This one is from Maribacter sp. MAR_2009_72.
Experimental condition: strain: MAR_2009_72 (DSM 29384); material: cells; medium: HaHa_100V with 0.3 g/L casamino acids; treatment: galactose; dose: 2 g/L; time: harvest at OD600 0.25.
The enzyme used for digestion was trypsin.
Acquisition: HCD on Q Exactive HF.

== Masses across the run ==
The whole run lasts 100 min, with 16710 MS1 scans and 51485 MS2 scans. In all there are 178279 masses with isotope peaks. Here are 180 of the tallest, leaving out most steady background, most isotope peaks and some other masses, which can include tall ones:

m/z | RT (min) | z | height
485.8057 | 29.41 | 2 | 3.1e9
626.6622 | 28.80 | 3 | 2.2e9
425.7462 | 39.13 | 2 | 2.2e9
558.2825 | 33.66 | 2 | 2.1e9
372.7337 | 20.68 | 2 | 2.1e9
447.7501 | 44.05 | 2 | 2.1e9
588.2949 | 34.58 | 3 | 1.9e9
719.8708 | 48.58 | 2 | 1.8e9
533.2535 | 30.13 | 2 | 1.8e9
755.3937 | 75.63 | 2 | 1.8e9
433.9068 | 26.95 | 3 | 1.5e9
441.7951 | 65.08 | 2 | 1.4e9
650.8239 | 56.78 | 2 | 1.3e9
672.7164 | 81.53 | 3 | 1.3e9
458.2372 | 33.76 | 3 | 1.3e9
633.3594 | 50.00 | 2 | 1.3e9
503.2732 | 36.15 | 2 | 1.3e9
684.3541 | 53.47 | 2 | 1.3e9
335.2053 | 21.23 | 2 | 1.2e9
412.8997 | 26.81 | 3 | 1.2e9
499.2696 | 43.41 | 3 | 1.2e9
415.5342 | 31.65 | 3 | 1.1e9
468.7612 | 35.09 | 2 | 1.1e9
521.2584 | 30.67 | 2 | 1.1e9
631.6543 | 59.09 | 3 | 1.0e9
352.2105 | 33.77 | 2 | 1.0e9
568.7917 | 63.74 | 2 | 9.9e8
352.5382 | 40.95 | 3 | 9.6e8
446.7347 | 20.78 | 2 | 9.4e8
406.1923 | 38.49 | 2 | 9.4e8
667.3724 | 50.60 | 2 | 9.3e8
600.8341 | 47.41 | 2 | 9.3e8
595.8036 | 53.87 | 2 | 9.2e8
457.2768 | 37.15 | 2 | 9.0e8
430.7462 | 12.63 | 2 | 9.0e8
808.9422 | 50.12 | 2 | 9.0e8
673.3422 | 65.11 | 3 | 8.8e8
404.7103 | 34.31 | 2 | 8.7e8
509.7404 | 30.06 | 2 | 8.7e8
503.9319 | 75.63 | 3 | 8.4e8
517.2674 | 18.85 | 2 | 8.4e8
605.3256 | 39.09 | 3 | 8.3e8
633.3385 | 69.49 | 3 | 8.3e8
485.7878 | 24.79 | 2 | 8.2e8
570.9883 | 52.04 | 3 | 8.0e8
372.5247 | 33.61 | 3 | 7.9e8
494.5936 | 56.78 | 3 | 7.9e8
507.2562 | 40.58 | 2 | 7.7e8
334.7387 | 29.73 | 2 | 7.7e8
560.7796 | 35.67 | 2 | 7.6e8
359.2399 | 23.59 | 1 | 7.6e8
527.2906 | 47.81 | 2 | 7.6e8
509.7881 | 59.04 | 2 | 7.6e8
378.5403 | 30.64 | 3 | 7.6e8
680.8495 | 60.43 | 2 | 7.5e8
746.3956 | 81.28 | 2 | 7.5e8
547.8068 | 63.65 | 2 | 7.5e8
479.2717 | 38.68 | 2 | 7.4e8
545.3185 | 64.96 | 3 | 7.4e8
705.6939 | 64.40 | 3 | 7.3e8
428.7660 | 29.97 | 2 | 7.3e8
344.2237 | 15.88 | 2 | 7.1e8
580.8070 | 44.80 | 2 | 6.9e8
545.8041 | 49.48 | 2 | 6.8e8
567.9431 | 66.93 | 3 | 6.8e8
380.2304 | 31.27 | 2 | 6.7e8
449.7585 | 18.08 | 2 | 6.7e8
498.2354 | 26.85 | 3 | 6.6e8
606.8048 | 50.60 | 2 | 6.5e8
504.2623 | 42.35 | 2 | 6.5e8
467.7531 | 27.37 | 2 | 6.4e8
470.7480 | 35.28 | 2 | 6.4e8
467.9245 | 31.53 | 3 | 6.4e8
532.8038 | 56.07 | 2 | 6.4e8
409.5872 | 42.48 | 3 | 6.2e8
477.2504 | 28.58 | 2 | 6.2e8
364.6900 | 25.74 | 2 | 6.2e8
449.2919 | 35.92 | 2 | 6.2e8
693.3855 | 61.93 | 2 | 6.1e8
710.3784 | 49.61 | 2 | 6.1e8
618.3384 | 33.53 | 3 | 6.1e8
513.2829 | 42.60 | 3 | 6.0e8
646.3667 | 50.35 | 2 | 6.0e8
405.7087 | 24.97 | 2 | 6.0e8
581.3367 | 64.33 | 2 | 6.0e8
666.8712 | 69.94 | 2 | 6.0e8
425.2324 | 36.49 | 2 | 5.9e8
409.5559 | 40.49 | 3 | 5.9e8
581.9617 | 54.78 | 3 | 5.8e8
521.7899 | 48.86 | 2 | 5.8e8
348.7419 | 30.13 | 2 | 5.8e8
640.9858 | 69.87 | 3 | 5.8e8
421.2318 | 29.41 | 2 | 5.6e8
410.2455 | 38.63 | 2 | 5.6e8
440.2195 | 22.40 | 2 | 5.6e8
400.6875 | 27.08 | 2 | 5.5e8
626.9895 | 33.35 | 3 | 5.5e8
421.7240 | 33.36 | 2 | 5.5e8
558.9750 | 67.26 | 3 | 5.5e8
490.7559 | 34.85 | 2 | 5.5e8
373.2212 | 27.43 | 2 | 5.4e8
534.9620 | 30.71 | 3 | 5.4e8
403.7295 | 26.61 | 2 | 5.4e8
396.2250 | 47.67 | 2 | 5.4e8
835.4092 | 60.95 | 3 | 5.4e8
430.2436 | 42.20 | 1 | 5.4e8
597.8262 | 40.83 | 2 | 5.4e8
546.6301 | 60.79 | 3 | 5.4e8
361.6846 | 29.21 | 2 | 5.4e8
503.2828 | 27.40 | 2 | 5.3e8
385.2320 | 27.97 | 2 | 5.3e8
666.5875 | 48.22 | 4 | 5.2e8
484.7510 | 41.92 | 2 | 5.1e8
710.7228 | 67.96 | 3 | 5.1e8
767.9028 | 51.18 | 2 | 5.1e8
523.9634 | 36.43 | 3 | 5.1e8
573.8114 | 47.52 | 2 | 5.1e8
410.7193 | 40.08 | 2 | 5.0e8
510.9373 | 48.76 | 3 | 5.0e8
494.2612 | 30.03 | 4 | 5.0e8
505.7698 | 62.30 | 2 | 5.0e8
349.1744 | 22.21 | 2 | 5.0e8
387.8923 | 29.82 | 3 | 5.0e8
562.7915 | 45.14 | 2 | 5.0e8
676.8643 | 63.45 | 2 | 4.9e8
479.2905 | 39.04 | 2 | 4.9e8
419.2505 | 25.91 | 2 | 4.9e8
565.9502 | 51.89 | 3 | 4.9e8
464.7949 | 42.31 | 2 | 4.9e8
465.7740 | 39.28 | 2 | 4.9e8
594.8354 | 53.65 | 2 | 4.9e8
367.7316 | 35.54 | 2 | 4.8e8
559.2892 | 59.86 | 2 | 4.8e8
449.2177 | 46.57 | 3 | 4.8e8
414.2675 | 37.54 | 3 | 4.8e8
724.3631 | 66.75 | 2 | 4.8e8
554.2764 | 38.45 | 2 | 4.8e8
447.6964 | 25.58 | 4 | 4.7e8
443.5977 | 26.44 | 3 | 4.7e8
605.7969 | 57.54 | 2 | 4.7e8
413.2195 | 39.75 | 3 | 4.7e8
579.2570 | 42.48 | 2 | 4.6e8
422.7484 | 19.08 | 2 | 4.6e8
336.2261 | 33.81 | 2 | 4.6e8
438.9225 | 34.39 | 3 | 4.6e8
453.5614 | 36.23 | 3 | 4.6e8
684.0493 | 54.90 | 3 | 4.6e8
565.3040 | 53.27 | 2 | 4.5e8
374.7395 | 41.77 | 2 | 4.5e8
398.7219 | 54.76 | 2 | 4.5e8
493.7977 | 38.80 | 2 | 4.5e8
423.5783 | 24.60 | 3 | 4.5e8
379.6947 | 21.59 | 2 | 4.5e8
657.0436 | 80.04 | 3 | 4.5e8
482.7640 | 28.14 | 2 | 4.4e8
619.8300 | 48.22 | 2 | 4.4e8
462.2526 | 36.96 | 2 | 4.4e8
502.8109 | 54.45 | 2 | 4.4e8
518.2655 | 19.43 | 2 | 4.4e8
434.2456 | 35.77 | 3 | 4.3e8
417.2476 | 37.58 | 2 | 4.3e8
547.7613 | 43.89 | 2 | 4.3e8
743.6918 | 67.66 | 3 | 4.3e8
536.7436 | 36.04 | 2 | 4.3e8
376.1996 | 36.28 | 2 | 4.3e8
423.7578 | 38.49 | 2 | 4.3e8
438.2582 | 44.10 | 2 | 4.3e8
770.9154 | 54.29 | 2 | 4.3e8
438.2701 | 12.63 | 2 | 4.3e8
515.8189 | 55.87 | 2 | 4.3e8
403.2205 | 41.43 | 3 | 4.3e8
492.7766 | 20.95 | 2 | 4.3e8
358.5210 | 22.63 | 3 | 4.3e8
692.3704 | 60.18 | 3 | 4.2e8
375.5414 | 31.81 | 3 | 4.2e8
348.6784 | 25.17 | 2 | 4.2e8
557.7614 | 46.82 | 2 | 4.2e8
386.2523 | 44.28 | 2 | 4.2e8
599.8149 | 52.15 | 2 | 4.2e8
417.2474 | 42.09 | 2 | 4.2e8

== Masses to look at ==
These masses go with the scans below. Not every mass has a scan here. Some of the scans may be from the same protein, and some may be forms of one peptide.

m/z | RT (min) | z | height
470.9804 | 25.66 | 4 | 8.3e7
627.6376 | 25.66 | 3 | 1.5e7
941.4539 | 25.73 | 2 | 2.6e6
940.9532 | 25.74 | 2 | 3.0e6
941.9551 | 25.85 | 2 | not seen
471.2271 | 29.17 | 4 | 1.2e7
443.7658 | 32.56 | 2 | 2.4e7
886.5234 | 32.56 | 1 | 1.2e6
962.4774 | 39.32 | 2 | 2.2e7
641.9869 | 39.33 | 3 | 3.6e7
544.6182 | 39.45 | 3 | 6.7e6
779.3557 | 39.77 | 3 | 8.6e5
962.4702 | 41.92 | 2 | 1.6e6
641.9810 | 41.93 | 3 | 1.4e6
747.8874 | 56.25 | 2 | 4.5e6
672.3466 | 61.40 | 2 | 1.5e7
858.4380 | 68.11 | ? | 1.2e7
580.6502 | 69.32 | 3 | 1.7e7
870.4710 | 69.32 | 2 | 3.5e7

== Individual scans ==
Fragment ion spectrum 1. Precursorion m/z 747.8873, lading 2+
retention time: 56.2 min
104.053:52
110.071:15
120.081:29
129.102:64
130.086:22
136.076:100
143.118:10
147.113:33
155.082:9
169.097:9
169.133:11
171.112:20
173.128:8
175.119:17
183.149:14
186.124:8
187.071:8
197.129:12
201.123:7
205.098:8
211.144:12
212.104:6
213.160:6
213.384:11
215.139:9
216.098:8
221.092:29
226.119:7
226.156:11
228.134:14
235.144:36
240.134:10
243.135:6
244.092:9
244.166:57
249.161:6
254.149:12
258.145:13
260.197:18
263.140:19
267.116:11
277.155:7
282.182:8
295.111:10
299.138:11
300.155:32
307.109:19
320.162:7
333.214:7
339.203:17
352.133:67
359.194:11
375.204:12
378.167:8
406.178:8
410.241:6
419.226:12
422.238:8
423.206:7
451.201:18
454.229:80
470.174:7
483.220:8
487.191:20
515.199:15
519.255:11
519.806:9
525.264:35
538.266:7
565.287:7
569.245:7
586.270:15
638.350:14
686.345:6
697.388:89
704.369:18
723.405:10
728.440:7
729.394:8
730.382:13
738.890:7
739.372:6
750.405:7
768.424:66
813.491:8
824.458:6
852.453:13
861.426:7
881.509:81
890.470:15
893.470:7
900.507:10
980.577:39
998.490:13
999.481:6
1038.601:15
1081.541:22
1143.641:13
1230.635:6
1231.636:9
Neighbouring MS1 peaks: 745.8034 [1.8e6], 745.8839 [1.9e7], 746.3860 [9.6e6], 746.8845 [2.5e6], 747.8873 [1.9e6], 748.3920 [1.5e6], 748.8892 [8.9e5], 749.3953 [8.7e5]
Fragment ions: imm. M 104.053, y1-H2O+ 129.102, y1-NH3+ 130.086, imm. Y 136.076, y1+ 147.113, b2+ 221.092, y2-H2O+ 226.156, y2+ 244.166, internal IAP 282.182, internal PIQ 339.203, b3+ 352.133, y3+ 359.194, internal APIQ 410.241, internal GMYV 451.201, internal PIQD 454.229, b4+ 515.199, y6+ 697.388, precursor-NH3++ 739.372, y7+ 768.424, y8+ 881.509, y9+ 980.577, y10+ 1143.641
Top hit: YGMYVIAPIQDPK
How sure: 99%

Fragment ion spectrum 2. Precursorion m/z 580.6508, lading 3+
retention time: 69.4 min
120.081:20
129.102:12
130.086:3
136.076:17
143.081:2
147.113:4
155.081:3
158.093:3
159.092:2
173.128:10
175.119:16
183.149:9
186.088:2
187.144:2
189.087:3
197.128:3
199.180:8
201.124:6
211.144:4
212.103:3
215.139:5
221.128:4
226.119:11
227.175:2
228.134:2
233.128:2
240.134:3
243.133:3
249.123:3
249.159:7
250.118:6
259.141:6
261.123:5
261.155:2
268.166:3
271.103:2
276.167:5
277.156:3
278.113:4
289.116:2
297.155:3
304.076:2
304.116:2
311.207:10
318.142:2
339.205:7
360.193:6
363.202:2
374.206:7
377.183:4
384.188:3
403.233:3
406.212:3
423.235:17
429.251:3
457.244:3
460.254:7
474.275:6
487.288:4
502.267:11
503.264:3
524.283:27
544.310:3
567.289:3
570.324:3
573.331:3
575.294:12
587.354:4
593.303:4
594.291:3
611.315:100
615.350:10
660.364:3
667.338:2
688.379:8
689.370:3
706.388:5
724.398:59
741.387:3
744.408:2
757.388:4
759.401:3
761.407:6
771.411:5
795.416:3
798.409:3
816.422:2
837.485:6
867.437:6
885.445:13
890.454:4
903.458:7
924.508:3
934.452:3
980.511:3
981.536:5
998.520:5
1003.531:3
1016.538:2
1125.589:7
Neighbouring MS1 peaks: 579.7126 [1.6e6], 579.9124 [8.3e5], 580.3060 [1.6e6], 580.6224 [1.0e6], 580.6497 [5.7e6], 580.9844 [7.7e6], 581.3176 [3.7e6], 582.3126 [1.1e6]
Fragment ions: imm. F 120.081, imm. Y 136.076, internal GP 155.081, y1-NH3+ 158.093, internal SI-CO 173.128, y1+ 175.119, internal PL-CO 183.149, internal ST 189.087, internal II-CO 199.180, internal SI 201.124, internal PL 211.144, internal TF-CO 221.128, b3+ 226.119, internal II 227.175, internal TF 249.123, internal LY-CO 249.159, y2-NH3+ 259.141, internal GPL 268.166, y2+ 276.167, internal LY 277.156, internal GSGS 289.116, y5-H2O++ 297.155, a4+ 311.207, b4+ 339.205, internal PLY 374.206, y3-NH3+ 406.212, y3+ 423.235, a5+ 474.275, internal PLYL 487.288, b5+ 502.267, y4+ 524.283, internal PLYLG 544.310, a6+ 587.354, y5-H2O+ 593.303, y5-NH3+ 594.291, y5+ 611.315, b6+ 615.350, y6-H2O+ 706.388, y6+ 724.398, b8-H2O+ 741.387, b8+ 759.401, b9-H2O+ 798.409, b9+ 816.422, y7+ 837.485, b10-H2O+ 885.445, b10+ 903.458, y8+ 924.508, y9+ 981.536, b11+ 1016.538, y11+ 1125.589
Top hit: AGPLYLGSGSIISTFTR
How sure: 99%
Likely also present: NYVPYVLETSIGLDR (3+, m/z 580.31): b2+ 278.113, b3+ 377.183, y3+ 403.233, y4+ 460.254, y6+ 660.364, y8+ 890.454

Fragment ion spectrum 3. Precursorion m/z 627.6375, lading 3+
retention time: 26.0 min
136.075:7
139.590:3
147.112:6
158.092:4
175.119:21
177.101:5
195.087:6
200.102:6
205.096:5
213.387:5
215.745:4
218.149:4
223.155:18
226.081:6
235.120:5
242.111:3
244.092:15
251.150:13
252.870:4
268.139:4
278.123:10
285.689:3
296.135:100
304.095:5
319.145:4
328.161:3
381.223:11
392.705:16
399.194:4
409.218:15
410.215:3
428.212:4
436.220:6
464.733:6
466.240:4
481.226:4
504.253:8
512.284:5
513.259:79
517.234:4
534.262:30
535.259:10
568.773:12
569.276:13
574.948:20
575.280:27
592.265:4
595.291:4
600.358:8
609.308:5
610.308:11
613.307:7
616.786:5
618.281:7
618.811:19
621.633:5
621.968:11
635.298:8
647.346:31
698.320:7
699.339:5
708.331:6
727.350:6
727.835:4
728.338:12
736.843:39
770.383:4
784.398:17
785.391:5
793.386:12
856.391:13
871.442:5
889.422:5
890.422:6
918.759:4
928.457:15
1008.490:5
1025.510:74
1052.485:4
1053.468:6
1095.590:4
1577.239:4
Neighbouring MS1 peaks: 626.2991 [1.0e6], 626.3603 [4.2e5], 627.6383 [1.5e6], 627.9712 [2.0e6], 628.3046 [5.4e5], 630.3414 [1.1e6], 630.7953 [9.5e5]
Fragment ions: y1-NH3+ 158.092, y1+ 175.119, internal GF-CO 177.101, internal GH 195.087, internal GF 205.096, internal HI-CO 223.155, internal NE-H2O 226.081, internal PGS 242.111, internal NE 244.092, internal HI 251.150, a3+ 268.139, b3-H2O+ 278.123, b3+ 296.135, a4+ 381.223, y7++ 392.705, b4+ 409.218, y8++ 436.220, y9++ 464.733, b5+ 466.240, y10-H2O++ 504.253, y10++ 513.259, y5-NH3+ 517.234, y5+ 534.262, y11-H2O++ 568.773, y11-H2O++ M+1 569.276, y16+++ 574.948, y16+++ M+1 575.280, b6-H2O+ 595.291, b6+ 613.307, precursor-H2O+++ 621.633, y6+ 647.346, y13++ 708.331, b7+ 727.350, y14-H2O++ 727.835, y14-NH3++ 728.338, y14++ 736.843, y7+ 784.398, y15++ 793.386, b8+ 856.391, y8+ 871.442, y17++ 890.422, y9+ 928.457, y10-NH3+ 1008.490, y10+ 1025.510
Top hit: TGHIGFNEPGSHLNSGTR
How sure: 99%

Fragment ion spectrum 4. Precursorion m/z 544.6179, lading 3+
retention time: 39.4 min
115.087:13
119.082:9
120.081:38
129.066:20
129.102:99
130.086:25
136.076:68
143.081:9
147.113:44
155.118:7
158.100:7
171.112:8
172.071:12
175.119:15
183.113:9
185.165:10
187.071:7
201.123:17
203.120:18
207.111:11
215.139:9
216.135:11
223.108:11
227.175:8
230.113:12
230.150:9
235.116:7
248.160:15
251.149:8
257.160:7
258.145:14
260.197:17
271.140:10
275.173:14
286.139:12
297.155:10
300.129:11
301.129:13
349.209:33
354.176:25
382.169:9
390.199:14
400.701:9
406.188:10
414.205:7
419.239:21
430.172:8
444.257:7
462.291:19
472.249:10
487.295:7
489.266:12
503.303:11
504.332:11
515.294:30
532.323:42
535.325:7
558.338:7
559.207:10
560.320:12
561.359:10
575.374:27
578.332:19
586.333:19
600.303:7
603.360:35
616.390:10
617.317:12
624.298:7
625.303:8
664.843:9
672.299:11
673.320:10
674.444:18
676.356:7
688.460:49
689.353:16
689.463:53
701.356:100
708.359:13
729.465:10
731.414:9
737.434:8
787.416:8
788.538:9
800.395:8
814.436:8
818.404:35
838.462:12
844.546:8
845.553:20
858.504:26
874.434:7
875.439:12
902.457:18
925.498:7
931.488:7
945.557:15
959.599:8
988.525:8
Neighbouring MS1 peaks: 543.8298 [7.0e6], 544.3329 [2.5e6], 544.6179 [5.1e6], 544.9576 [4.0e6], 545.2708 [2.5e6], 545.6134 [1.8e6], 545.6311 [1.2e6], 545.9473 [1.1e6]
Fragment ions: y1-H2O+ 129.102, y1-NH3+ 130.086, imm. Y 136.076, y1+ 147.113, internal SAA 230.113, y2+ 260.197, y6-H2O++ 400.701, internal EYH 430.172, b4+ 444.257, b9++ 472.249, a5+ 487.295, b5+ 515.294, a6+ 558.338, y4+ 560.320, b6+ 586.333, y5+ 689.353, b7+ 701.356, y6-H2O+ 800.395, b8+ 814.436, y6+ 818.404, y7+ 931.488
Top hit: RSISAADIEEYHIK
How sure: 99%
Likely also present: GANGVILITTK (2+, m/z 543.83): b2+ 129.066, y2+ 248.160, b4+ 300.129, y3+ 349.209, y4+ 462.291, y5+ 575.374, y6+ 688.460, y8+ 844.546

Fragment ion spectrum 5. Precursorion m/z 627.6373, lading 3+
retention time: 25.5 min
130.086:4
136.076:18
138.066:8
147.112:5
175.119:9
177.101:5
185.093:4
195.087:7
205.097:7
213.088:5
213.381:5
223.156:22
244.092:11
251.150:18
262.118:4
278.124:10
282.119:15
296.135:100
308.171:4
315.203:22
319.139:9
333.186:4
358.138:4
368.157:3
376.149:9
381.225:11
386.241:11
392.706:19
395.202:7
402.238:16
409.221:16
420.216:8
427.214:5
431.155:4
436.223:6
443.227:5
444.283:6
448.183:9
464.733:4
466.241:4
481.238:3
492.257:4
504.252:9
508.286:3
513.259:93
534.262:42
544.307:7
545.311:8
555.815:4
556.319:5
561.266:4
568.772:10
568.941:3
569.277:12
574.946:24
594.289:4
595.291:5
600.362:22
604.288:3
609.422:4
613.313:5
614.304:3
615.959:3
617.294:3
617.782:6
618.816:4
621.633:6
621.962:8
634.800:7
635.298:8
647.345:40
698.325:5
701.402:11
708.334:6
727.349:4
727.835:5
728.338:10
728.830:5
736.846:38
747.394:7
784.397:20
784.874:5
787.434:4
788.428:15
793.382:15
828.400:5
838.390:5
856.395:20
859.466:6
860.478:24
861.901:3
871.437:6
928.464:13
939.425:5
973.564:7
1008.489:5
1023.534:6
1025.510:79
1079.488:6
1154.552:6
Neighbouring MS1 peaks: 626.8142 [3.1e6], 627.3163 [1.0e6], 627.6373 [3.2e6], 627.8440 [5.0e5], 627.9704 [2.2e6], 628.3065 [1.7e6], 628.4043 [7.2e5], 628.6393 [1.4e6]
Same precursor as scan 3. The peaks in common include scan 3's y9+, y9++, y10+, y10++, y13++, y14++, y15++ and y16+++.
Fragment ions: y1+ 175.119, internal GF-CO 177.101, internal GH 195.087, internal GF 205.097, internal HI-CO 223.156, internal NE 244.092, internal HI 251.150, internal FN 262.118, b3-H2O+ 278.124, internal GSH 282.119, b3+ 296.135, internal GHI 308.171, internal GFN 319.139, y3+ 333.186, a4+ 381.225, y7++ 392.706, internal GSHL 395.202, b4+ 409.221, y4+ 420.216, y8-H2O++ 427.214, y8++ 436.223, internal GFNE 448.183, y9++ 464.733, b5+ 466.241, internal PGSHL 492.257, y10-H2O++ 504.252, y10++ 513.259, y5+ 534.262, y11-H2O++ 568.772, y11-H2O++ M+1 569.277, y16+++ 574.946, b6-H2O+ 595.291, b6+ 613.313, b12++ 617.782, precursor-H2O+++ 621.633, precursor-NH3+++ 621.962, y12++ 634.800, y12++ M+1 635.298, y6+ 647.345, y13++ 708.334, b7+ 727.349, y14-H2O++ 727.835, y14-NH3++ 728.338, y14++ 736.846, y7+ 784.397, y15-NH3++ 784.874, y15++ 793.382, a8+ 828.400, b8-H2O+ 838.390, b8+ 856.395, y8+ 871.437, y9+ 928.464, y10-NH3+ 1008.489, y10+ 1025.510, b11-H2O+ 1079.488, y11+ 1154.552
Top hit: TGHIGFNEPGSHLNSGTR
How sure: 99%

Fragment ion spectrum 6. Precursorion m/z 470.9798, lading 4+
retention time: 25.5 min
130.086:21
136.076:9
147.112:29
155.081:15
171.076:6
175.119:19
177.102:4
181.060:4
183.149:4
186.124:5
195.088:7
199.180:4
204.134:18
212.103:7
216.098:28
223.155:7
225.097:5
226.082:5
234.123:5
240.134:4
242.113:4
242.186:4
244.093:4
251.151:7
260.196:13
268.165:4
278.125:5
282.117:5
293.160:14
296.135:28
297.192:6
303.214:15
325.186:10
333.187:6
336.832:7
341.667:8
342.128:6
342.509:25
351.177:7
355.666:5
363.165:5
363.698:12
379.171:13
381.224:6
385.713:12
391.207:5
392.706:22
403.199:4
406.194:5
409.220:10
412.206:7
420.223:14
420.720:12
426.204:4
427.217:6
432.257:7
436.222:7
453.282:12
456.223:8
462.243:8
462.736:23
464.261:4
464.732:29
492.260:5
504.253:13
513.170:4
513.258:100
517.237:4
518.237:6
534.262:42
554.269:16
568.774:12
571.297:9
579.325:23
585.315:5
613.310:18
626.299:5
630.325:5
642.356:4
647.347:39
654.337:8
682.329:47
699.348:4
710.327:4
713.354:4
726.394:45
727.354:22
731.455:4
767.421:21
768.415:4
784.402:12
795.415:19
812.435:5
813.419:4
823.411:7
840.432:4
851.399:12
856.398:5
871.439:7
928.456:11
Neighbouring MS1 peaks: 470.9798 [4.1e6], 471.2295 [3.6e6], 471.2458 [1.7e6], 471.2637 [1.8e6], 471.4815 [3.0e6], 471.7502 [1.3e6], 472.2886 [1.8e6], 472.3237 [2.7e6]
The same neutral mass as scan 5, in a different charge state and at about the same time. Shared peaks include that scan's y6+, y7+, y7++, y8+, y8++, y9+, y9++ and y10++.
Fragment ions: internal PG 155.081, y1+ 175.119, internal GH 195.088, internal NE-CO 216.098, internal HI-CO 223.155, internal SH 225.097, internal NE-H2O 226.082, internal PGS 242.113, internal NE 244.093, internal HI 251.151, b3-H2O+ 278.125, internal GSH 282.117, b3+ 296.135, y3+ 333.187, y10+++ 342.509, b7-NH3++ 355.666, internal PGSH 379.171, a4+ 381.224, b4-H2O+ 391.207, y7++ 392.706, y4-NH3+ 403.199, b4+ 409.220, y4+ 420.223, y8-H2O++ 427.217, y8++ 436.222, y9-NH3++ 456.223, y9++ 464.732, internal PGSHL 492.260, y10-H2O++ 504.253, y10++ 513.258, y5-NH3+ 517.237, y5+ 534.262, y11-H2O++ 568.774, a6+ 585.315, b6+ 613.310, y6-NH3+ 630.325, y6+ 647.347, b7-NH3+ 710.327, b7+ 727.354, y7+ 784.402, b8+ 856.398, y8+ 871.439, y9+ 928.456
Top hit: TGHIGFNEPGSHLNSGTR
How sure: 99%

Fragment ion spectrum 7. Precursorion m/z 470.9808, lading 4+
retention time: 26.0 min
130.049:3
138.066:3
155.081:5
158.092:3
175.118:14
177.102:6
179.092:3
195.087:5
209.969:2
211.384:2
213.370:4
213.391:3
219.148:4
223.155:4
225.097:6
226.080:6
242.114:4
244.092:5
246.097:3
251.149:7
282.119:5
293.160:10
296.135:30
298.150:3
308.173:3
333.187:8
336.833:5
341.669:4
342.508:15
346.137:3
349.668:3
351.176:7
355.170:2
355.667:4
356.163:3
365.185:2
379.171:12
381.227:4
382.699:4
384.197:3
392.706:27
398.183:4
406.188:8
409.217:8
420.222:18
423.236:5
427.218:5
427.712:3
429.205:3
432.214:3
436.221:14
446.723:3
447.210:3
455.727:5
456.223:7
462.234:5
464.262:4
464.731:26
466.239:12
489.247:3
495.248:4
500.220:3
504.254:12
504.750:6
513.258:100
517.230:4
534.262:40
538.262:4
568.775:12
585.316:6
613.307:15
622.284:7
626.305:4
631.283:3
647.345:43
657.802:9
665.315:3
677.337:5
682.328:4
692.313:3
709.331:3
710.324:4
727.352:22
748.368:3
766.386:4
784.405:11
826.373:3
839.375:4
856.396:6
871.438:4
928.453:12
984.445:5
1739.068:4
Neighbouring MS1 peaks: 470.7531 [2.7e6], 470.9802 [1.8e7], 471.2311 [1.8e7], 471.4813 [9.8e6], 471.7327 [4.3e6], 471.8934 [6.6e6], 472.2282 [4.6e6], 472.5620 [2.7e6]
The same neutral mass as scan 3, at another charge and at about the same time. Recurring here: that scan's y6+, y7+, y7++, y8+, y8++, y9+, y9++ and y10++.
Fragment ions: internal PG 155.081, y1-NH3+ 158.092, y1+ 175.118, internal GH 195.087, internal HI-CO 223.155, internal SH 225.097, internal NE-H2O 226.080, internal PGS 242.114, internal NE 244.092, internal HI 251.149, internal GSH 282.119, b3+ 296.135, b6-H2O++ 298.150, internal GHI 308.173, y3+ 333.187, y10+++ 342.508, b7-H2O++ 355.170, b7-NH3++ 355.667, internal PGSH 379.171, a4+ 381.227, y7-NH3++ 384.197, y7++ 392.706, b4+ 409.217, y4+ 420.222, y8-H2O++ 427.218, y8-NH3++ 427.712, y8++ 436.221, y9-H2O++ 455.727, y9-NH3++ 456.223, y9++ 464.731, b5+ 466.239, y10-H2O++ 504.254, y10-NH3++ 504.750, y10++ 513.258, y5-NH3+ 517.230, y5+ 534.262, y11-H2O++ 568.775, a6+ 585.316, b6+ 613.307, y6+ 647.345, b13-H2O++ 665.315, b7-NH3+ 710.324, b7+ 727.352, y7+ 784.405, b8-NH3+ 839.375, b8+ 856.396, y8+ 871.438, y9+ 928.453
Top hit: TGHIGFNEPGSHLNSGTR
How sure: 99%

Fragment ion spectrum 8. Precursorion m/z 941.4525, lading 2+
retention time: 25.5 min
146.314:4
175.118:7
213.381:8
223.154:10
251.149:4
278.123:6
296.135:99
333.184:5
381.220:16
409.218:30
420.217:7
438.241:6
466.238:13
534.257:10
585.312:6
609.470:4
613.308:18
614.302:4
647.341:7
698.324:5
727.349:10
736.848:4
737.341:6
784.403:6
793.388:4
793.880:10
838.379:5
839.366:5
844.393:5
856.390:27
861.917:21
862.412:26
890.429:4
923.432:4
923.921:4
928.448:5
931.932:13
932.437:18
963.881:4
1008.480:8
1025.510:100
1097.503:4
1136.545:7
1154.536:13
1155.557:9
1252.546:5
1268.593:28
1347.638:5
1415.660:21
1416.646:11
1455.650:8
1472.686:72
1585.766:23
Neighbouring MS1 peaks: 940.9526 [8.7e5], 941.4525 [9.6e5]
Fragment ions: y1+ 175.118, internal HI-CO 223.154, internal HI 251.149, b3-H2O+ 278.123, b3+ 296.135, y3+ 333.184, a4+ 381.220, b4+ 409.218, y4+ 420.217, a5+ 438.241, b5+ 466.238, y5+ 534.257, a6+ 585.312, b6+ 613.308, y6+ 647.341, b7+ 727.349, y14++ 736.848, y7+ 784.403, y15++ 793.388, b8-H2O+ 838.379, b8-NH3+ 839.366, b8+ 856.390, y16++ 861.917, y16++ M+1 862.412, y17++ 890.429, y9+ 928.448, precursor-H2O++ 931.932, precursor-NH3++ 932.437, y10-NH3+ 1008.480, y10+ 1025.510, b11+ 1097.503, y11-H2O+ 1136.545, y11+ 1154.536, y12+ 1268.593, b13+ 1347.638, y13+ 1415.660, y14-NH3+ 1455.650, y14+ 1472.686, y15+ 1585.766
Top hit: TGHIGFNEPGSHLNSGTR via the M+1 peak
How sure: 99%

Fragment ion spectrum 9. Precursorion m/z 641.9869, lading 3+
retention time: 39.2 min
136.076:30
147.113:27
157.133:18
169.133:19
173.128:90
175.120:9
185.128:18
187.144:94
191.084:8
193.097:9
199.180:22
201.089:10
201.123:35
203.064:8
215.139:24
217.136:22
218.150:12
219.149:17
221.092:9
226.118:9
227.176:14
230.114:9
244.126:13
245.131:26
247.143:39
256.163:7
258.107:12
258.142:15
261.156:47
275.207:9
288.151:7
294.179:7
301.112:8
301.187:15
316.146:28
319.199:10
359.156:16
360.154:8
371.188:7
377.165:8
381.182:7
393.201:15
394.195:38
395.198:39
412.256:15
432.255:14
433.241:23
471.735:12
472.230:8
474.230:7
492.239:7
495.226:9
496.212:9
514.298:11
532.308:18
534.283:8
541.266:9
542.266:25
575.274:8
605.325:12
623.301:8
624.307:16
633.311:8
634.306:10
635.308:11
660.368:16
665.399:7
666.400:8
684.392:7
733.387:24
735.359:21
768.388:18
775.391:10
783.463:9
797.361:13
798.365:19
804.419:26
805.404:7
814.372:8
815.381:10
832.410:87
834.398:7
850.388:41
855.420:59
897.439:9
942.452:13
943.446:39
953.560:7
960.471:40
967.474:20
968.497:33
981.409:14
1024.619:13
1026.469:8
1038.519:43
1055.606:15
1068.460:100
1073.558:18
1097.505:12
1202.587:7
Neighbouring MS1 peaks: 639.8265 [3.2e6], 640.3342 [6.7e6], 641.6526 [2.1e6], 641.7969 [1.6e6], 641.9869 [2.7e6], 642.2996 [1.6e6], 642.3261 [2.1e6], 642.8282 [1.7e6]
Fragment ions: imm. Y 136.076, y1+ 147.113, a2+ 173.128, b2+ 201.123, y2+ 218.150, b3+ 258.142, internal QGD 301.112, y3-H2O+ 301.187, y3+ 319.199, internal TQE 359.156, y4+ 433.241, y9-H2O++ 471.735, y9-NH3++ 472.230, b5-H2O+ 474.230, b5+ 492.239, y5-H2O+ 514.298, y5+ 532.308, b6-H2O+ 575.274, y6+ 660.368, y7+ 775.391, y8-NH3+ 815.381, y8+ 832.410, b8+ 850.388, y9-H2O+ 942.452, y9-NH3+ 943.446, y9+ 960.471, y10+ 1073.558, y11+ 1202.587
Top hit: SLGYATQEIQGDQVNTAK via the M+1 peak
How sure: 99%

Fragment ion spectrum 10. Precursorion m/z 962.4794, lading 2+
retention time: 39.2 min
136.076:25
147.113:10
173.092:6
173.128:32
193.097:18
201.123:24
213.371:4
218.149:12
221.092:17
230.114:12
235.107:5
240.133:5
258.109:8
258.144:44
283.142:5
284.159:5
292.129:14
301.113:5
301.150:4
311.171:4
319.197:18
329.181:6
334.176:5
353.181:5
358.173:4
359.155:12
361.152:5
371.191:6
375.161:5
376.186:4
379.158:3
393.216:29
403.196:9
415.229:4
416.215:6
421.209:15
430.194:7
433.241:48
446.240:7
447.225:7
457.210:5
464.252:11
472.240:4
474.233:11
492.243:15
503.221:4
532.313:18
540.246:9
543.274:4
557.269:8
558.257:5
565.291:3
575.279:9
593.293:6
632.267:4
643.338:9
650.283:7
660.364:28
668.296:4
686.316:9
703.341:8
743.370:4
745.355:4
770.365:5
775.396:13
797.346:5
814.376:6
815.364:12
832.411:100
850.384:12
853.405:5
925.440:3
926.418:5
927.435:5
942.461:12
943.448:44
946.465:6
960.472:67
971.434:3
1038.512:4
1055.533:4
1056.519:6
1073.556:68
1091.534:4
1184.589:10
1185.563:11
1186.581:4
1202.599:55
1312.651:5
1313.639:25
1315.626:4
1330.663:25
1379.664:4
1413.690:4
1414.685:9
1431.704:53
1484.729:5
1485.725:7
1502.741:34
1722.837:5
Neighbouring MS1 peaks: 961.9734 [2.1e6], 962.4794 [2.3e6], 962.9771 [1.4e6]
Fragment ions: imm. Y 136.076, y1+ 147.113, internal AT 173.092, a2+ 173.128, internal GY-CO 193.097, b2+ 201.123, y2+ 218.149, internal GY 221.092, internal TQ 230.114, internal YA 235.107, b3-H2O+ 240.133, internal QE 258.109, b3+ 258.144, internal ATQ-H2O 283.142, internal GYA 292.129, internal QGD 301.113, internal ATQ 301.150, y3+ 319.197, internal LGY 334.176, internal QEI-H2O 353.181, internal TQE 359.155, internal QEI 371.191, b4-H2O+ 403.196, y4-H2O+ 415.229, y4-NH3+ 416.215, b4+ 421.209, internal ATQE 430.194, y4+ 433.241, a5+ 464.252, internal TQEI 472.240, b5-H2O+ 474.233, b5+ 492.243, y5+ 532.313, b6-H2O+ 575.279, b6+ 593.293, y6-NH3+ 643.338, y6+ 660.364, b7-H2O+ 703.341, y14-NH3++ 743.370, y7+ 775.396, y8+ 832.411, b8+ 850.384, y16-NH3++ 853.405, y9-H2O+ 942.461, y9-NH3+ 943.448, y9+ 960.472, y10-H2O+ 1055.533, y10-NH3+ 1056.519, y10+ 1073.556, b10+ 1091.534, y11-H2O+ 1184.589, y11-NH3+ 1185.563, y11+ 1202.599, y12-H2O+ 1312.651, y12-NH3+ 1313.639, y12+ 1330.663, y13-H2O+ 1413.690, y13-NH3+ 1414.685, y13+ 1431.704, y14-H2O+ 1484.729, y14-NH3+ 1485.725, y14+ 1502.741, y16+ 1722.837
Top hit: SLGYATQEIQGDQVNTAK via the M+1 peak
How sure: 99%

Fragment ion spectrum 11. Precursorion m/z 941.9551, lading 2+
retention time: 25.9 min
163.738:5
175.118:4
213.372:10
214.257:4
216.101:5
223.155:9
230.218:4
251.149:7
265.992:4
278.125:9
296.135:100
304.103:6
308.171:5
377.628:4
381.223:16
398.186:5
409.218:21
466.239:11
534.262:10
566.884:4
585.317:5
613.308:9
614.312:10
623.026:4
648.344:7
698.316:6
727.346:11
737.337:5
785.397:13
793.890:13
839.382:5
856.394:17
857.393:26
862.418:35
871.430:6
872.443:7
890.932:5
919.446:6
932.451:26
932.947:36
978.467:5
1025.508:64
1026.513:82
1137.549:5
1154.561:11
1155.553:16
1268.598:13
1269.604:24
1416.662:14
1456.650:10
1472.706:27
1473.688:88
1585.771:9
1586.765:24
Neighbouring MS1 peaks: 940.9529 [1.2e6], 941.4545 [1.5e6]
Fragment ions: y1+ 175.118, internal HI-CO 223.155, internal HI 251.149, b3-H2O+ 278.125, b3+ 296.135, internal GHI 308.171, a4+ 381.223, b4+ 409.218, b5+ 466.239, y5+ 534.262, a6+ 585.317, b6+ 613.308, b6+ M+1 614.312, b7+ 727.346, b8+ 856.394, b8+ M+1 857.393, y8+ 871.430, precursor-NH3++ 932.451, precursor-NH3++ M+1 932.947, y10+ 1025.508, y10+ M+1 1026.513, y11+ 1154.561, y12+ 1268.598, y12+ M+1 1269.604, y15+ 1585.771, y15+ M+1 1586.765
Top hit: TGHIGFNEPGSHLNSGTR via the M+2 peak
How sure: 98%

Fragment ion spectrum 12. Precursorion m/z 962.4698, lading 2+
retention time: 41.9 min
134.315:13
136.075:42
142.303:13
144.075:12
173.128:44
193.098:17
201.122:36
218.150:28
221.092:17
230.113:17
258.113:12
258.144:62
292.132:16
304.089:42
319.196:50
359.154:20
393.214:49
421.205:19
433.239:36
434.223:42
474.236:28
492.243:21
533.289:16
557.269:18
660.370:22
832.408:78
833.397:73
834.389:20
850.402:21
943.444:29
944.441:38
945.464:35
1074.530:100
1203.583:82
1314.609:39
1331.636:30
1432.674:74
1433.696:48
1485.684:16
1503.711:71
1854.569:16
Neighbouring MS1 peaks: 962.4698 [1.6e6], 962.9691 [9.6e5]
Fragment ions: imm. Y 136.075, a2+ 173.128, internal GY-CO 193.098, b2+ 201.122, y2+ 218.150, internal GY 221.092, internal TQ 230.113, b3+ 258.144, y3+ 319.196, internal TQE 359.154, a4+ 393.214, b4+ 421.205, y4+ 434.223, b5-H2O+ 474.236, b5+ 492.243, y5+ 533.289, y8+ 833.397, b8+ 850.402, y9-H2O+ 943.444, y9-NH3+ 944.441, b9-H2O+ 945.464, y10+ 1074.530, y11+ 1203.583, y12-NH3+ 1314.609, y12+ 1331.636, y13+ 1432.674, y14+ 1503.711
Top hit: SLGYATQEIQGDQVN(deam)TAK
How sure: 95%

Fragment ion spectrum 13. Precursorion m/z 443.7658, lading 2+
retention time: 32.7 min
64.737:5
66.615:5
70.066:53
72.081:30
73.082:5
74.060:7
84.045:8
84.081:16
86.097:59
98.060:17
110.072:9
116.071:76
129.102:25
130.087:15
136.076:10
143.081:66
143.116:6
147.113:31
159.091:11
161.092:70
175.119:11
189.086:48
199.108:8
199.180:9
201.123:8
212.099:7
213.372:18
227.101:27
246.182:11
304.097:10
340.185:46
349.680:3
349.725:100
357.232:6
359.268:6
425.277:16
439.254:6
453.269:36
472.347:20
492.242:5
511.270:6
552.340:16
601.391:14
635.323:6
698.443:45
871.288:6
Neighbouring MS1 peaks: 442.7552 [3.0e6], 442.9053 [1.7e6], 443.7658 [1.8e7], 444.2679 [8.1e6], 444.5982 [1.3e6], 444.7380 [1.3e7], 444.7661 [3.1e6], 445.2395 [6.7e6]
Fragment ions: imm. P 70.066, imm. V 72.081, imm. T 74.060, imm. E-H2O 84.045, imm. K-NH3 84.081, imm. L/I 86.097, y1-H2O+ 129.102, y1-NH3+ 130.087, y1+ 147.113, a2+ 161.092, b2+ 189.086, internal TP 199.108, internal PE 227.101, y2+ 246.182, internal PEL 340.185, y6++ 349.725, y3+ 359.268, internal PELI 453.269, y4+ 472.347, internal PELIV 552.340, y5+ 601.391, y6+ 698.443
Top hit: STPELIVK
How sure: 99%

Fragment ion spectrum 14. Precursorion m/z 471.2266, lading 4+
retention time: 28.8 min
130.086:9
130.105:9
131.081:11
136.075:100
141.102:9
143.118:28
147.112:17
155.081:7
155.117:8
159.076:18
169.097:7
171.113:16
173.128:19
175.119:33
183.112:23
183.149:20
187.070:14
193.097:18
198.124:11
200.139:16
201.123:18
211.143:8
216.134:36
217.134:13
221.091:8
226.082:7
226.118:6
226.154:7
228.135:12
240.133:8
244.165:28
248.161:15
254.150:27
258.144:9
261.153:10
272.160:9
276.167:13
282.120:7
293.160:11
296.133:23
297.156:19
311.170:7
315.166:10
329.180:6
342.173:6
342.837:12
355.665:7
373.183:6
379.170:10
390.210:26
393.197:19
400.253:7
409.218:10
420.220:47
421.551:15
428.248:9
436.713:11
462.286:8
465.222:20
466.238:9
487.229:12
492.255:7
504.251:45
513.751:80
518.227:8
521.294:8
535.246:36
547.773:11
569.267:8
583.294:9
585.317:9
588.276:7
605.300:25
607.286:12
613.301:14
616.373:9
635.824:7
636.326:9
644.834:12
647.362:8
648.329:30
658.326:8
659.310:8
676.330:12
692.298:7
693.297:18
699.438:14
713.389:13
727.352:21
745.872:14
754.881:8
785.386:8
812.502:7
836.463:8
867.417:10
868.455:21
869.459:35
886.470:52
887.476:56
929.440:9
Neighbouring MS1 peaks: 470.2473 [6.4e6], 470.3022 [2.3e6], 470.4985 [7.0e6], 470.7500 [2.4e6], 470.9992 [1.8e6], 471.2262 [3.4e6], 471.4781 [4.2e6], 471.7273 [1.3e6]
Against scan 7, the neutral mass is about 0.98 Da heavier. The peaks in common include scan 7's b3+, b4+, b5+, b6+, b7+, y1+ and y4+. Shifted by that mass, divided by the ion's charge: scan 7's y5+ to 535.246, y6+ to 648.329, y7+ to 785.386, y7++ to 393.197, y8++ to 436.713.
Fragment ions: a2+ 131.081, b2+ 159.076, y1+ 175.119, y2+ 276.167, internal GSH 282.120, b3+ 296.133, y10+++ 342.837, b7-NH3++ 355.665, internal PGSH 379.170, y7++ 393.197, b4+ 409.218, y4+ 420.220, y8++ 436.713, y9++ 465.222, b5+ 466.238, internal PGSHL 492.255, y10++ 513.751, y5-NH3+ 518.227, y5+ 535.246, y11-H2O++ 569.267, a6+ 585.317, internal PGSHLN(deam) 607.286, b6+ 613.301, y6+ 648.329, b7+ 727.352, y7+ 785.386, y9+ 929.440
Top hit: TGHIGFNEPGSHLN(deam)SGTR
How sure: 99%

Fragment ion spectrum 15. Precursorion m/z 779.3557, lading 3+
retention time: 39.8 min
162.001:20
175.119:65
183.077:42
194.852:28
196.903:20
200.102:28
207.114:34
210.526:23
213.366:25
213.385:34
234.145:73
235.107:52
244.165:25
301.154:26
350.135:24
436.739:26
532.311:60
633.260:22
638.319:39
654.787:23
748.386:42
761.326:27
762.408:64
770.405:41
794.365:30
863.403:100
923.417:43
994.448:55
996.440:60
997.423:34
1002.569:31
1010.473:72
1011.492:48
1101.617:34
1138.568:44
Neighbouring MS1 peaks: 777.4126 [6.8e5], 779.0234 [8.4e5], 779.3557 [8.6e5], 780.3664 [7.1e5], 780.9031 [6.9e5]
Fragment ions: b2-NH3+ 183.077, b2+ 200.102, y2+ 234.145, internal FDS 350.135, y5+ 532.311, b12-NH3++ 654.787, y7+ 748.386, b7+ 794.365, y8+ 863.403, b9+ 996.440, y9+ 1010.473
Top hit: AQSDKYTAMSNQFDSEAQVSK via the M+1 peak
How sure: 85%

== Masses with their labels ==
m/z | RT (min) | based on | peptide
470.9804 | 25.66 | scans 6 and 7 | TGHIGFNEPGSHLNSGTR
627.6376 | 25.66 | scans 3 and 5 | TGHIGFNEPGSHLNSGTR
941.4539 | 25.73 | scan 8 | TGHIGFNEPGSHLNSGTR via the M+1 peak
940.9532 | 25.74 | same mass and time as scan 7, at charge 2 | TGHIGFNEPGSHLNSGTR
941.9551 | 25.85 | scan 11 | TGHIGFNEPGSHLNSGTR via the M+2 peak
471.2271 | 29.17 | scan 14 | TGHIGFNEPGSHLN(deam)SGTR
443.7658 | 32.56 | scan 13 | STPELIVK
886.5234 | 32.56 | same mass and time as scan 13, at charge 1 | STPELIVK
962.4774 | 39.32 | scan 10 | SLGYATQEIQGDQVNTAK via the M+1 peak
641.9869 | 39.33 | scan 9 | SLGYATQEIQGDQVNTAK via the M+1 peak
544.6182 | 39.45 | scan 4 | RSISAADIEEYHIK
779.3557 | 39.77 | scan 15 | AQSDKYTAMSNQFDSEAQVSK via the M+1 peak
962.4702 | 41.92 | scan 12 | SLGYATQEIQGDQVN(deam)TAK
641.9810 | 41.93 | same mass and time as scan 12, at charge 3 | SLGYATQEIQGDQVN(deam)TAK
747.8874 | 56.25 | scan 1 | YGMYVIAPIQDPK
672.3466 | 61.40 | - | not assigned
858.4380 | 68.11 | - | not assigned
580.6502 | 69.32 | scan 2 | AGPLYLGSGSIISTFTR
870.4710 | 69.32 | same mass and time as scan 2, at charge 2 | AGPLYLGSGSIISTFTR